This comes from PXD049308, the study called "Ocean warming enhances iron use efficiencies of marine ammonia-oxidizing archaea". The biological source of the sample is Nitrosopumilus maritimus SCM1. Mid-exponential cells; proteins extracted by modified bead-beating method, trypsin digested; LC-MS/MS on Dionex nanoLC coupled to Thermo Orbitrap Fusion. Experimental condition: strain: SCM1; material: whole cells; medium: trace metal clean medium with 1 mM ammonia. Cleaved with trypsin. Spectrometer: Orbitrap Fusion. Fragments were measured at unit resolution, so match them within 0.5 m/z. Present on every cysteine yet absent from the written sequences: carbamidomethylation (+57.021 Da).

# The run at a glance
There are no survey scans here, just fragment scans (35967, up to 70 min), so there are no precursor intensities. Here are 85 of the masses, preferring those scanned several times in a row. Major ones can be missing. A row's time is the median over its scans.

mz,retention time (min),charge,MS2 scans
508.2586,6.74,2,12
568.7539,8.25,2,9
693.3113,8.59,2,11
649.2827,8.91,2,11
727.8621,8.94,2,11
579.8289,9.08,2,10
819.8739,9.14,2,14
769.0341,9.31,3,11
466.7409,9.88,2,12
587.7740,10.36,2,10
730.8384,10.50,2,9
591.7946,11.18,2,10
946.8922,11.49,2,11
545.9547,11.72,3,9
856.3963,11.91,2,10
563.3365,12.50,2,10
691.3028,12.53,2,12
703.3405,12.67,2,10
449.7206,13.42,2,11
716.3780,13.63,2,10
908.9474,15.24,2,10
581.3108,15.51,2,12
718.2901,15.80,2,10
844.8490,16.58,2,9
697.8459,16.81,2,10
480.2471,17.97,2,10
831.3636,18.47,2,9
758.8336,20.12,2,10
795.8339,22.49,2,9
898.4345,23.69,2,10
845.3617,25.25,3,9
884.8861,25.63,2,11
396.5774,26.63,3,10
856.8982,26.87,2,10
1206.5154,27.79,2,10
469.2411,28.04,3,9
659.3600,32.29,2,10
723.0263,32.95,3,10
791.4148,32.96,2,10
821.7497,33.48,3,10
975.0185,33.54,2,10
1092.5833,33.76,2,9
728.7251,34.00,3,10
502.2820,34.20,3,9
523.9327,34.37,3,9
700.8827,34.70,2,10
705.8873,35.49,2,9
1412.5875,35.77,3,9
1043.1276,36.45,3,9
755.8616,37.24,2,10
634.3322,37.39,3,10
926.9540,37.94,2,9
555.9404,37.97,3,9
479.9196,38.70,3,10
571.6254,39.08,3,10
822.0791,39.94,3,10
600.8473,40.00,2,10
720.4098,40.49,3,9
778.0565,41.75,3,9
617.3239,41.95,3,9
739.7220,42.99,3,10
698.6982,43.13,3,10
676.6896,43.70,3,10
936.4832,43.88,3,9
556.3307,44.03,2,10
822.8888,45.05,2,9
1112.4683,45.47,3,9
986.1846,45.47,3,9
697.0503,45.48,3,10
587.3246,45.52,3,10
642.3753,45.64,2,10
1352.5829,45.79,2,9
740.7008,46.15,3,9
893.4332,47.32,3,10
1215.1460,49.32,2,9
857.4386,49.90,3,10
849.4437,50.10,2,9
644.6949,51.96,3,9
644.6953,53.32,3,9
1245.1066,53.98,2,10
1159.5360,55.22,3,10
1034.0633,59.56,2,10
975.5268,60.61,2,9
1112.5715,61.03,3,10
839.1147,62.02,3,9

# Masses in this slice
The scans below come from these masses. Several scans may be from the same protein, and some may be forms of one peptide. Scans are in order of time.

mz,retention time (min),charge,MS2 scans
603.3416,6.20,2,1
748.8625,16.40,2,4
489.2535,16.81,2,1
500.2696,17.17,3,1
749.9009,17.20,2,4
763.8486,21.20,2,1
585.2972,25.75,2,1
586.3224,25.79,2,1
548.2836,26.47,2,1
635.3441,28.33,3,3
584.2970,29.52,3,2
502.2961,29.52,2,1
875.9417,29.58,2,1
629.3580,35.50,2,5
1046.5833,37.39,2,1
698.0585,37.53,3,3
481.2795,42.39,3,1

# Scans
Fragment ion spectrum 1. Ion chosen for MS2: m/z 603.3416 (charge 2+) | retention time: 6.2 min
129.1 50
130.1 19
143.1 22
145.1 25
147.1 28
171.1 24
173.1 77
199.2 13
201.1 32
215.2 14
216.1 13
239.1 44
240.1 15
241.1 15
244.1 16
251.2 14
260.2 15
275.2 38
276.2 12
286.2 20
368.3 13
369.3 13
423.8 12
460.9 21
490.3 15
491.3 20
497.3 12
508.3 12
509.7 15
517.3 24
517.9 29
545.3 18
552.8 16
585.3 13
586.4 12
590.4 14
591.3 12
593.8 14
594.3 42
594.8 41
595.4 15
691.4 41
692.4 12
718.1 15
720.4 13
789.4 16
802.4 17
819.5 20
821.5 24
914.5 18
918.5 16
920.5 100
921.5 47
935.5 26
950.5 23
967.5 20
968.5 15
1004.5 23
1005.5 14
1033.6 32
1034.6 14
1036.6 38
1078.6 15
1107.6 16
Peaks accounted for:
147.1 → y1 +K
275.2 → y2 +K
491.3 → y4 +TD
590.4 → y5 +V
691.4 → y6 +T
819.5 → y7 +Q
920.5 → y8 +T
460.9 → y8++
1033.6 → y9 +I
517.3 → y9++
552.8 → y10++ +A
173.1 → b2 +TA
286.2 → b3 +I
129.1 → y1-H2O
802.4 → y7-NH3
369.3 → b4-H2O
497.3 → b5-H2O
914.5 → b9-NH3
145.1 → a2
594.3 → precursor-H2O++
692.4 → y6 isotope
921.5 → y8 isotope
1034.6 → y9 isotope
Ranked matches:
1) TAITQTVTDKK (99%)

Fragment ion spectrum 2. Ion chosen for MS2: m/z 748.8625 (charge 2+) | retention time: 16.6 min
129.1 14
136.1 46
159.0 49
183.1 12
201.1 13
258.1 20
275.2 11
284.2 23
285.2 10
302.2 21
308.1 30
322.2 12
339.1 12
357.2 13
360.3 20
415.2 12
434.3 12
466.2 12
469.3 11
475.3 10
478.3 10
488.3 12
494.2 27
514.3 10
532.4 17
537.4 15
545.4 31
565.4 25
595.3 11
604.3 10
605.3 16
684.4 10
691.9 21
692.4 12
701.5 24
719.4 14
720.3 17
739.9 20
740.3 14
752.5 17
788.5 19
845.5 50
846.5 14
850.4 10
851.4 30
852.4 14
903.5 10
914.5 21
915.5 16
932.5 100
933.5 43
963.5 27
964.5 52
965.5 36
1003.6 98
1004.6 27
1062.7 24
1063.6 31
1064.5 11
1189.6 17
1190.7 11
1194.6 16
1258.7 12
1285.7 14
Peaks accounted for:
275.2 → y2 +QK
488.3 → y4 +NV
545.4 → y5 +G
701.5 → y7 +GV
788.5 → y8 +S
845.5 → y9 +G
932.5 → y10 +S
1003.6 → y11 +A
1189.6 → y12 +W
308.1 → b3 +SGY
494.2 → b4 +W
565.4 → b5 +A
129.1 → y1-H2O
357.2 → y3-NH3
684.4 → y7-NH3
914.5 → y10-H2O
466.2 → a4
537.4 → a5
1194.6 → a13
739.9 → precursor-H2O++
136.1 → Imm-Y
159.0 → Imm-W
846.5 → y9 isotope
933.5 → y10 isotope
1004.6 → y11 isotope
1190.7 → y12 isotope
Ranked matches:
1) SGYWASGSGVGNVQK (99%)

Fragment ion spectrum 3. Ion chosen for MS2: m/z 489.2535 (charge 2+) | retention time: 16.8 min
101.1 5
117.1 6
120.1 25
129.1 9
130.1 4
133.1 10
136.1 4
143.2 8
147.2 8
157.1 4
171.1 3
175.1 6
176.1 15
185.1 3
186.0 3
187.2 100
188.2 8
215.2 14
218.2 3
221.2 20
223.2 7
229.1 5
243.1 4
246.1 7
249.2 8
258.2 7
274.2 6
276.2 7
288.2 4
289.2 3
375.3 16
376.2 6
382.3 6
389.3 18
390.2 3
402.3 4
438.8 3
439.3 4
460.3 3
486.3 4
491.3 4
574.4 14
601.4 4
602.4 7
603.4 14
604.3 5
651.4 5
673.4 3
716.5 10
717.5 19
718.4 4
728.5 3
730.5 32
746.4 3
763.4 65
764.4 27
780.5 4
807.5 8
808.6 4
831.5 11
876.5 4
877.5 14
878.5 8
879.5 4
Peaks accounted for:
147.2 → y1 +K
276.2 → y2 +E
603.4 → y5 +IDV
763.4 → y6 +C
876.5 → y7 +L
438.8 → y7++
215.2 → b2 +TL
831.5 → b7
129.1 → y1-H2O
258.2 → y2-H2O
746.4 → y6-NH3
187.2 → a2
460.3 → a4
375.3 → y3 or b3
604.3 → y5 isotope
764.4 → y6 isotope
Ranked matches:
1) TLCIDVEK (99%)

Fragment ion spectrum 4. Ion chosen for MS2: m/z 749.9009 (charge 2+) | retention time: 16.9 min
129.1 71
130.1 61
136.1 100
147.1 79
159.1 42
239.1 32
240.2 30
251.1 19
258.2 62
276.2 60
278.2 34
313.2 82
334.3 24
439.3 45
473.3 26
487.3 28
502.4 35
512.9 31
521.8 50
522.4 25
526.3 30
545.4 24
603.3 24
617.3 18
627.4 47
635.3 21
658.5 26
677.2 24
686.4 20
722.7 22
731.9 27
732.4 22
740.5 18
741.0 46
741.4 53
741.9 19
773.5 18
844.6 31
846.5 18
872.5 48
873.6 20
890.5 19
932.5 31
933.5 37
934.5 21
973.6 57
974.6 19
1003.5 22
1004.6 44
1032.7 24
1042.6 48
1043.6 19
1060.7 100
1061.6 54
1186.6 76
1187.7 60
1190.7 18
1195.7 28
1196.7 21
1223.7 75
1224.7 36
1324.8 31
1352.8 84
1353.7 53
Peaks accounted for:
147.1 → y1 +K
276.2 → y2 +E
439.3 → y3 +Y
526.3 → y4 +S
627.4 → y5 +T
545.4 → y9++
1186.6 → y10 +P
313.2 → b3 +VGR
686.4 → b6 +PLY
773.5 → b7 +S
872.5 → b8 +V
973.6 → b9 +T
487.3 → b9++
1060.7 → b10 +S
1223.7 → b11 +Y
1352.8 → b12 +E
677.2 → b12++
1042.6 → b10-H2O
658.5 → a6
1032.7 → a10
1195.7 → a11
129.1 → a2 or y1-H2O
741.0 → precursor-H2O++
136.1 → Imm-Y
873.6 → b8 isotope
974.6 → b9 isotope
1061.6 → b10 isotope
1187.7 → y10 isotope
1224.7 → b11 isotope
1353.7 → b12 isotope
Ranked matches:
1) VGRPLYSVTSYEK (99%)

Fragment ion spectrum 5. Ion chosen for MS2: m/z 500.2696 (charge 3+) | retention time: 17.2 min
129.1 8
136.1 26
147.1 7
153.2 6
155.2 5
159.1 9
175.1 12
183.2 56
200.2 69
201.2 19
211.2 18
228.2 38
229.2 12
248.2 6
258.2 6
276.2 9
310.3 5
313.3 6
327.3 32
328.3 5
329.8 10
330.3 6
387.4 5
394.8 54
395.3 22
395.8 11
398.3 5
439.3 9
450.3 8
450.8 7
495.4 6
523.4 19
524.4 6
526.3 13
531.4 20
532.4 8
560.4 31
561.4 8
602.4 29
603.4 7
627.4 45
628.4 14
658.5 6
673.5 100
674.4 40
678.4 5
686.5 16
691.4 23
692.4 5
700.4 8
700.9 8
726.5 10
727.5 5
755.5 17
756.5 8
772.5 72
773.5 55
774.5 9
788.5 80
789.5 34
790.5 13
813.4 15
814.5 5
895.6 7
Same neutral mass as scan 4, in a different charge state and at about the same time. Shared peaks include scan 4's b3, b6, y1, y2, y3, y4 and y5.
Peaks accounted for:
147.1 → y1 +K
276.2 → y2 +E
439.3 → y3 +Y
526.3 → y4 +S
627.4 → y5 +T
726.5 → y6 +V
813.4 → y7 +S
700.4 → y12++
313.3 → b3 +VGR
523.4 → b5 +PL
686.5 → b6 +Y
387.4 → b7++ +S
258.2 → y2-H2O
398.3 → y7-H2O++
691.4 → y12-H2O++
755.5 → b7-H2O
495.4 → a5
136.1 → Imm-Y
524.4 → b5 isotope
628.4 → y5 isotope
727.5 → y6 isotope
756.5 → b7-H2O isotope
814.5 → y7 isotope
Ranked matches:
1) VGRPLYSVTSYEK (99%)

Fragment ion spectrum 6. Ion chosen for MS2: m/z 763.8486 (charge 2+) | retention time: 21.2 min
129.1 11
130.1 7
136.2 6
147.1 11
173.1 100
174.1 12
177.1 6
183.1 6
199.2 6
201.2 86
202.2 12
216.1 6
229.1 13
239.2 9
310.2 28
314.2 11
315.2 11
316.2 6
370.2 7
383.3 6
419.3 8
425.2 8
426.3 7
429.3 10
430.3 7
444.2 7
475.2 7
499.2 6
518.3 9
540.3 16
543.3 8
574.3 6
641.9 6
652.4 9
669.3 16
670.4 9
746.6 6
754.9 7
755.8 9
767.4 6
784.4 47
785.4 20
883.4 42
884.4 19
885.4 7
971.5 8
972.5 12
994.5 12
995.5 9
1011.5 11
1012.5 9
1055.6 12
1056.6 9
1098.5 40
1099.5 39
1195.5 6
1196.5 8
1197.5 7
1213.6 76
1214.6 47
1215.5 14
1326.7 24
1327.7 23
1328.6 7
Peaks accounted for:
147.1 → y1 +K
310.2 → y2 +Y
425.2 → y3 +D
540.3 → y4 +D
669.3 → y5 +E
784.4 → y6 +D
883.4 → y7 +V
1011.5 → y8 +Q
1098.5 → y9 +S
1213.6 → y10 +D
1326.7 → y11 +L
201.2 → b2 +SL
314.2 → b3 +L
429.3 → b4 +D
129.1 → y1-H2O
652.4 → y5-NH3
767.4 → y6-NH3
994.5 → y8-NH3
1195.5 → y10-H2O
1196.5 → y10-NH3
183.1 → b2-H2O
173.1 → a2
754.9 → precursor-H2O++
136.2 → Imm-Y
670.4 → y5 isotope
785.4 → y6 isotope
884.4 → y7 isotope
995.5 → y8-NH3 isotope
1012.5 → y8 isotope
1197.5 → y10-NH3 isotope
1214.6 → y10 isotope
1327.7 → y11 isotope
Ranked matches:
1) SLLDSQVDEDDYK (99%)

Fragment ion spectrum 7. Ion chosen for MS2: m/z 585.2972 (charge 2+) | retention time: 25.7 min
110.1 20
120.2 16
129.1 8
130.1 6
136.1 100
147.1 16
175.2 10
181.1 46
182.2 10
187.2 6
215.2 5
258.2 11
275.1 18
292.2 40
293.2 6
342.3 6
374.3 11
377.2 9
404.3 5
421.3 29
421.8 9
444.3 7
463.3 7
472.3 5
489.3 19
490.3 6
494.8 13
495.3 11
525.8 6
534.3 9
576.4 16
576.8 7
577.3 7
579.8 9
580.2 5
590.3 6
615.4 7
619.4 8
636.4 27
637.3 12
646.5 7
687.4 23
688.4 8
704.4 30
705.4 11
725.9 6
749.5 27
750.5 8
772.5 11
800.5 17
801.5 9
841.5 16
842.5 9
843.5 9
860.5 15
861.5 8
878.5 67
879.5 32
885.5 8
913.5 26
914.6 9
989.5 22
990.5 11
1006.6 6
Peaks accounted for:
147.1 → y1 +K
374.3 → y3 +NI
489.3 → y4 +D
636.4 → y5 +F
749.5 → y6 +L
878.5 → y7 +E
292.2 → b2 +YQ
421.3 → b3 +E
534.3 → b4 +L
129.1 → y1-H2O
472.3 → y4-NH3
619.4 → y5-NH3
860.5 → y7-H2O
989.5 → y8-NH3
275.1 → b2-NH3
404.3 → b3-NH3
576.4 → precursor-H2O++
120.2 → Imm-F
490.3 → y4 isotope
637.3 → y5 isotope
750.5 → y6 isotope
879.5 → y7 isotope
990.5 → y8-NH3 isotope
Ranked matches:
1) YQELFDNIK (99%)

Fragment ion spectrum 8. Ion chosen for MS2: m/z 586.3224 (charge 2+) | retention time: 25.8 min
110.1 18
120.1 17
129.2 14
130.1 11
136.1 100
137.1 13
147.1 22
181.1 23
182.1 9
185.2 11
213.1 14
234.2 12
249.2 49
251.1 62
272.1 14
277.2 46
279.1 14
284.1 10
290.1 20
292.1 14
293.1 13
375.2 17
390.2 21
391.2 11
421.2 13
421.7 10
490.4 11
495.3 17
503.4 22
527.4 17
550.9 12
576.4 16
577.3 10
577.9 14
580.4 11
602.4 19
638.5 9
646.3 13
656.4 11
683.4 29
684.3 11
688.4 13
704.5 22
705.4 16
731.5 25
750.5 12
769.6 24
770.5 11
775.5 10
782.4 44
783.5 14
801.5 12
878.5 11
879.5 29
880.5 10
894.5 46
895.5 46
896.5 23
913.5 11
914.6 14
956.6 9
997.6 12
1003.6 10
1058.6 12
Peaks accounted for:
147.1 → y1 +K
495.3 → y4 +SNF
683.4 → y6 +ST
782.4 → y7 +V
895.5 → y8 +L
1058.6 → y9 +Y
277.2 → b2 +IY
576.4 → b5 +LVS
878.5 → b8 +TSN
129.2 → y1-H2O
249.2 → a2
390.2 → b3 or y3-H2O
120.1 → Imm-F
136.1 → Imm-Y
684.3 → y6 isotope
783.5 → y7 isotope
896.5 → y8 isotope
Ranked matches:
1) IYLVSTSNFK (99%)

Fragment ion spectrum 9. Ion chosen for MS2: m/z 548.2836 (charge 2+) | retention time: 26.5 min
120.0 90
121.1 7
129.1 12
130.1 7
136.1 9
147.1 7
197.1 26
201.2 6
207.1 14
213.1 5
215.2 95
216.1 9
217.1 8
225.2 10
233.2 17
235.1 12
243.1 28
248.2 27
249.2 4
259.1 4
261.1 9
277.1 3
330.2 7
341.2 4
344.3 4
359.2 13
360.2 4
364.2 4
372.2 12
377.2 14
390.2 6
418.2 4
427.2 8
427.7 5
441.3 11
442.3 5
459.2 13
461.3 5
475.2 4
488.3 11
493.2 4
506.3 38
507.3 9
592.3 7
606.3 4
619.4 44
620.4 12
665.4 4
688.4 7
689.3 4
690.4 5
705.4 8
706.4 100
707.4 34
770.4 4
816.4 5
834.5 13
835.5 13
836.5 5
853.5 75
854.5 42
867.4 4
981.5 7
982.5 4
Peaks accounted for:
147.1 → y1 +K
248.2 → y2 +T
377.2 → y3 +E
506.3 → y4 +E
619.4 → y5 +L
706.4 → y6 +S
853.5 → y7 +F
427.2 → y7++
243.1 → b2 +EL
390.2 → b3 +F
129.1 → y1-H2O
359.2 → y3-H2O
488.3 → y4-H2O
688.4 → y6-H2O
835.5 → y7-H2O
225.2 → b2-H2O
372.2 → b3-H2O
459.2 → b4-H2O
215.2 → a2
120.0 → Imm-F
507.3 → y4 isotope
620.4 → y5 isotope
707.4 → y6 isotope
854.5 → y7 isotope
Ranked matches:
1) ELFSLEETK (99%)

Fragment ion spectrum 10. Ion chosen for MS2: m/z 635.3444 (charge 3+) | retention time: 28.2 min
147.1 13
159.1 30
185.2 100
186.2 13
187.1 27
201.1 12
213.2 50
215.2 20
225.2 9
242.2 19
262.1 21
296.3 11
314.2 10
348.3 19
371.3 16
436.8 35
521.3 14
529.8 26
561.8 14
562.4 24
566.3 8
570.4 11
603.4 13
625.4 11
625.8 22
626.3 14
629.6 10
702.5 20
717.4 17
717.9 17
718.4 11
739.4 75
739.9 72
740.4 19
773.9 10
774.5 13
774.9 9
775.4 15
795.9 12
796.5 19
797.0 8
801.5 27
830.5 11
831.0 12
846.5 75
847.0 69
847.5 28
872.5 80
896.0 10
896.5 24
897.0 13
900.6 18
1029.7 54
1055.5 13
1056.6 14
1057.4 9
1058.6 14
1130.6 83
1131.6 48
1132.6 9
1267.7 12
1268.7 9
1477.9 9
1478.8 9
Peaks accounted for:
147.1 → y1 +K
262.1 → y2 +D
1130.6 → y10
1267.7 → y11 +H
1477.9 → y13 +PI
739.4 → y13++
795.9 → y14++ +L
846.5 → y15++ +T
896.0 → y16++ +V
213.2 → b2 +IV
314.2 → b3 +T
774.5 → b7
436.8 → b8++ +P
625.4 → y11-H2O++
185.2 → a2
629.6 → precursor-H2O+++
1131.6 → y10 isotope
1268.7 → y11 isotope
1478.8 → y13 isotope
Ranked matches:
1) IVTLPIHPNLSENDVDK (99%)

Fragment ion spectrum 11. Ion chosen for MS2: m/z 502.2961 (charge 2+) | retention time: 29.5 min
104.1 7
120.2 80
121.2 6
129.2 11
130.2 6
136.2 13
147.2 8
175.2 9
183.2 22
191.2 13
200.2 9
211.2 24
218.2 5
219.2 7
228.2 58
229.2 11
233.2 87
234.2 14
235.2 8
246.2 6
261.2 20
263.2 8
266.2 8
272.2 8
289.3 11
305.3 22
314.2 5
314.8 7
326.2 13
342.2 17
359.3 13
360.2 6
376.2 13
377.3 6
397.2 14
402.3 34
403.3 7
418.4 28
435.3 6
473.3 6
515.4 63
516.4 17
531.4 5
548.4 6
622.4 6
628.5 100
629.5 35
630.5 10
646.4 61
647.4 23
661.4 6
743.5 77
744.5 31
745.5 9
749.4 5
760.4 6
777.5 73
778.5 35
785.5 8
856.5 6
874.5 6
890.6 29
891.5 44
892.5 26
Peaks accounted for:
147.2 → y1 +K
305.3 → y3 +GT
418.4 → y4 +I
531.4 → y5 +I
266.2 → y5++
628.5 → y6 +P
314.8 → y6++
743.5 → y7 +D
890.6 → y8 +F
261.2 → b2 +LF
376.2 → b3 +D
473.3 → b4 +P
129.2 → y1-H2O
359.3 → b3-NH3
233.2 → a2
120.2 → Imm-F
629.5 → y6 isotope
744.5 → y7 isotope
Ranked matches:
1) LFDPIIGTK (99%)

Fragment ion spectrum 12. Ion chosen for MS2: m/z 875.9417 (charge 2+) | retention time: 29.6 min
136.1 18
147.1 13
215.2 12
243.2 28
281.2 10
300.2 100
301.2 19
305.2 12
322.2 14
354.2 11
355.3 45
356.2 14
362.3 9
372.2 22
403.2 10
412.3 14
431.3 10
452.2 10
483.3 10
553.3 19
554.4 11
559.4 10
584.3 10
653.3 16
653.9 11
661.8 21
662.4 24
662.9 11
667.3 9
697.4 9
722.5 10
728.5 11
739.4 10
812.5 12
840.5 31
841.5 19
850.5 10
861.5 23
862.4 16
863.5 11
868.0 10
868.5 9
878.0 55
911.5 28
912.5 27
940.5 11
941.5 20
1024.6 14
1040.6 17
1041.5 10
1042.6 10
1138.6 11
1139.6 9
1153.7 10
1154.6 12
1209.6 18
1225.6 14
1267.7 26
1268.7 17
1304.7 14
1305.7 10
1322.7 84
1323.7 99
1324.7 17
Peaks accounted for:
147.1 → y1 +K
372.2 → b3 +ENQ
354.2 → b3-H2O
355.3 → b3-NH3
940.5 → y10 or b8
356.2 → b3-NH3 isotope
Ranked matches:
1) ENQINLVEDAAHAAGAK (90%)

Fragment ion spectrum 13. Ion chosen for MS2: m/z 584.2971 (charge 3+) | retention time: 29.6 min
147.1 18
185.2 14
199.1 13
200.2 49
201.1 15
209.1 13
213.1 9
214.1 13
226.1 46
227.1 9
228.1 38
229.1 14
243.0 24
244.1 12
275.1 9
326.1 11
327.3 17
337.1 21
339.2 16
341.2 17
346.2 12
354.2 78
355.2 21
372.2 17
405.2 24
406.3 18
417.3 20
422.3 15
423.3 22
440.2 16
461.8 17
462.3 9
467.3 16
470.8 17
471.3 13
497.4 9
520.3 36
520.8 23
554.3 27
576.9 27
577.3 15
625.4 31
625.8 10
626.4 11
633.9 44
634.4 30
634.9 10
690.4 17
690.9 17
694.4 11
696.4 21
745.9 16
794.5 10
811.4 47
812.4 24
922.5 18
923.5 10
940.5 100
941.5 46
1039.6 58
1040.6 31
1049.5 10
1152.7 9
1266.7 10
Peaks accounted for:
147.1 → y1 +K
275.1 → y3 +GA
346.2 → y4 +A
417.3 → y5 +A
554.3 → y6 +H
625.4 → y7 +A
696.4 → y8 +A
1039.6 → y11 +VED
520.3 → y11++
1152.7 → y12 +L
576.9 → y12++
1266.7 → y13 +N
633.9 → y13++
423.3 → y13+++
690.4 → y14++ +I
372.2 → b3 +ENQ
200.2 → y2-H2O
226.1 → b2-H2O
354.2 → b3-H2O
467.3 → b4-H2O
461.8 → b8-H2O++ or y10-H2O++
470.8 → y10++ or b8++
694.4 → b6-H2O or b13-H2O++
922.5 → b8-H2O or y10-H2O
940.5 → b8 or y10
1040.6 → y11 isotope
Ranked matches:
1) ENQINLVEDAAHAAGAK (99%)

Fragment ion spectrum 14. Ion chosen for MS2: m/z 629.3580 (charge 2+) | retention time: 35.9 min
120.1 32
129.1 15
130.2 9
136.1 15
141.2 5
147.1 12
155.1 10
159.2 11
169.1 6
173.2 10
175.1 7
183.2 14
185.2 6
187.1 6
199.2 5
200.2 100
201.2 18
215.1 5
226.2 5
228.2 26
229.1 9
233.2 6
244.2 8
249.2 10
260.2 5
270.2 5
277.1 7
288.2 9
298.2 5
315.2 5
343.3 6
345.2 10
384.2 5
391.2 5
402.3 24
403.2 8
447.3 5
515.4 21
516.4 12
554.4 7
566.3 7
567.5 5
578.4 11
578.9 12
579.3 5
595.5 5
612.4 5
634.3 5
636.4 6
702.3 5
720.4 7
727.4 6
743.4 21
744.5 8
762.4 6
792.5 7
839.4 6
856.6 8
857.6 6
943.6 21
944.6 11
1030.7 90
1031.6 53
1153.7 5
Peaks accounted for:
147.1 → y1 +K
345.2 → y3 +PT
943.6 → y9
1030.7 → y10 +S
228.2 → b2 +NI
315.2 → b3 +S
129.1 → y1-H2O
612.4 → y6-H2O
298.2 → b3-NH3
200.2 → a2
402.3 → b4 or y4
515.4 → b5 or y5
743.4 → y7 or b7
944.6 → y9 isotope
1031.6 → y10 isotope
Ranked matches:
1) NISSLLDIGPTK (98%)

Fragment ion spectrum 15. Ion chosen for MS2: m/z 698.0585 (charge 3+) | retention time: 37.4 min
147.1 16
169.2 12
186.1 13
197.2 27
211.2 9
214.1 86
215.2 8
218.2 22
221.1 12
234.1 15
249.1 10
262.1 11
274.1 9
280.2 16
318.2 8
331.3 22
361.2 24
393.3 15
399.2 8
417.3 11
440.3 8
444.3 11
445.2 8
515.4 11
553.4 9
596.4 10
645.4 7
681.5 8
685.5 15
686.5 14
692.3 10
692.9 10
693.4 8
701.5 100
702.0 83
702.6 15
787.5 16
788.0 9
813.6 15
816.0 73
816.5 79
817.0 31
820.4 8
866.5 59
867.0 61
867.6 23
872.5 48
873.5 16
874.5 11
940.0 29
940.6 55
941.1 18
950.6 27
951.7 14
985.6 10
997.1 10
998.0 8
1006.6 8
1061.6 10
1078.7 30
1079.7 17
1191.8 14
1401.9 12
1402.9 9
Peaks accounted for:
147.1 → y1 +K
218.2 → y2 +A
331.3 → y3 +L
444.3 → y4 +L
515.4 → y5 +A
685.5 → y7 +AV
813.6 → y8 +Q
950.6 → y9 +H
1078.7 → y10 +Q
1191.8 → y11 +I
1401.9 → y13 +PL
701.5 → y13++
787.5 → y15++ +GD
816.0 → y16++ +G
866.5 → y17++ +T
940.0 → y18++ +F
997.1 → y19++ +N
214.1 → b2 +VN
361.2 → b3 +F
1061.6 → y10-NH3
197.2 → b2-NH3
872.5 → b17-H2O++
186.1 → a2
596.4 → y11++ or y6-H2O
692.3 → precursor-H2O+++
951.7 → y9 isotope
1079.7 → y10 isotope
1402.9 → y13 isotope
Ranked matches:
1) VNFTGGDPLIQHQAVALLAK (99%)

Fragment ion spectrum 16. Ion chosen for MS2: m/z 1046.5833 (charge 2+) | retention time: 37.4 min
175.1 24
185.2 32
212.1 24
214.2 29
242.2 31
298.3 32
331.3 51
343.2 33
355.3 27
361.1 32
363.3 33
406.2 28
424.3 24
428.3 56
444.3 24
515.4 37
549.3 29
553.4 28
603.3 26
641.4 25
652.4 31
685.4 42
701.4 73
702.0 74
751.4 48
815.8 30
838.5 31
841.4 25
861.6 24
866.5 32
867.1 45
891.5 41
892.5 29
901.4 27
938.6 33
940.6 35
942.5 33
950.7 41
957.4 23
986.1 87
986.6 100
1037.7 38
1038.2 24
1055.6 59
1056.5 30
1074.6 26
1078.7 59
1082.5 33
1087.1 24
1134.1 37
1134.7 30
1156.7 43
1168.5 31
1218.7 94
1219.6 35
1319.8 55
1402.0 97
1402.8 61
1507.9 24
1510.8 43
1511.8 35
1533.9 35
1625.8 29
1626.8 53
The same neutral mass as scan 15, at another charge and at about the same time. Recurring here: that scan's y3, y5, y7, y9, y10, y13, y13++ and y17++.
Peaks accounted for:
331.3 → y3 +LAK
515.4 → y5 +AL
685.4 → y7 +AV
950.7 → y9 +HQ
1078.7 → y10 +Q
1402.0 → y13 +PLI
701.4 → y13++
866.5 → y17++
214.2 → b2 +VN
361.1 → b3 +F
901.4 → b9
343.2 → b3-H2O
444.3 → b4-H2O
1037.7 → precursor-H2O++
1402.8 → y13 isotope
Ranked matches:
1) VNFTGGDPLIQHQAVALLAK (99%)

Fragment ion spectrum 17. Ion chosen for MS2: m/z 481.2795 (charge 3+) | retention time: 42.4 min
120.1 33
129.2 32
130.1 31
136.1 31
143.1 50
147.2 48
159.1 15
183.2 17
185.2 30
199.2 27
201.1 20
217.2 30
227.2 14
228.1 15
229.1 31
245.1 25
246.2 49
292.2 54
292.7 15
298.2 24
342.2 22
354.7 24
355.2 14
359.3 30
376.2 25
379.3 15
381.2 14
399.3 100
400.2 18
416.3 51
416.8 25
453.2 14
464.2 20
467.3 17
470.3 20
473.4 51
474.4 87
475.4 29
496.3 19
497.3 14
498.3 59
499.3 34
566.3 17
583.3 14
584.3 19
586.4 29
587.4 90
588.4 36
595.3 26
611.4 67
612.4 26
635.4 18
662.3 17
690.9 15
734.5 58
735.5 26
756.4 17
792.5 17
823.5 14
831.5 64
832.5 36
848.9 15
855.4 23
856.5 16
Peaks accounted for:
147.2 → y1 +K
246.2 → y2 +V
359.3 → y3 +I
474.4 → y4 +D
587.4 → y5 +I
734.5 → y6 +F
831.5 → y7 +P
416.3 → y7++
399.3 → b3 +FNH
498.3 → b4 +V
611.4 → b5 +L
354.7 → b6++ +P
855.4 → b7 +F
129.2 → y1-H2O
245.1 → b2-NH3
381.2 → b3-H2O
470.3 → a4
120.1 → Imm-F
400.2 → b3 isotope
475.4 → y4 isotope
588.4 → y5 isotope
612.4 → b5 isotope
735.5 → y6 isotope
832.5 → y7 isotope
856.5 → b7 isotope
Ranked matches:
1) FNHVLPFIDIVK (99%)

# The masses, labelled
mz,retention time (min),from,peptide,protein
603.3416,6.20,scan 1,TAITQTVTDKK,Asparagine synthase (A9A3V0)
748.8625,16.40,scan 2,SGYWASGSGVGNVQK,Glutamine--scyllo-inositol transaminase (A9A1R1)
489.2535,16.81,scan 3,TLCIDVEK,Glutamine--scyllo-inositol transaminase (A9A1R1)
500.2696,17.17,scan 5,VGRPLYSVTSYEK,Uncharacterized protein (A9A416)
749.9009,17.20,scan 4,VGRPLYSVTSYEK,Uncharacterized protein (A9A416)
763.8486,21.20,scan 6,SLLDSQVDEDDYK,non-specific serine/threonine protein kinase (A9A3P4)
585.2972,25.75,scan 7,YQELFDNIK,Asparagine synthase (A9A3V0)
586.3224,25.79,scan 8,IYLVSTSNFK,non-specific serine/threonine protein kinase (A9A3P4)
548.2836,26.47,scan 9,ELFSLEETK,Uncharacterized protein (A9A416)
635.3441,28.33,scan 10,IVTLPIHPNLSENDVDK,Glutamine--scyllo-inositol transaminase (A9A1R1)
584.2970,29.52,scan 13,ENQINLVEDAAHAAGAK,Glutamine--scyllo-inositol transaminase (A9A1R1)
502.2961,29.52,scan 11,LFDPIIGTK,Glutamine--scyllo-inositol transaminase (A9A1R1)
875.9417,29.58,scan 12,ENQINLVEDAAHAAGAK,Glutamine--scyllo-inositol transaminase (A9A1R1)
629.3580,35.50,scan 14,NISSLLDIGPTK,Uncharacterized protein (A9A416)
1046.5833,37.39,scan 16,VNFTGGDPLIQHQAVALLAK,queE
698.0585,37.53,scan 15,VNFTGGDPLIQHQAVALLAK,queE
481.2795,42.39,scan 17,FNHVLPFIDIVK,queE

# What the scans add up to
- Scans 1 and 7: 2 peptides of Asparagine synthase (Nmar_1466, A9A3V0). These scans cover residues 5-24 of its 251 residues.
- Scans 2, 3, 10, 11, 12 and 13: 5 peptides of Glutamine--scyllo-inositol transaminase (Nmar_0132, A9A1R1). These scans cover residues 7-15, 26-40, 108-115, 148-164 and 336-352 of its 362 residues.
- Scans 4, 5, 9 and 14: 3 peptides of Uncharacterized protein (Nmar_0304, A9A416). These scans cover residues 42-50, 70-82 and 117-128 of its 129 residues.
- Scans 6 and 8: 2 peptides of non-specific serine/threonine protein kinase (Nmar_1410, A9A3P4). These scans cover residues 87-96 and 165-177 of its 259 residues.
- Scans 15, 16 and 17: 2 peptides of 7-carboxy-7-deazaguanine synthase (queE, A9A528). These scans cover residues 72-91 and 112-123 of its 237 residues.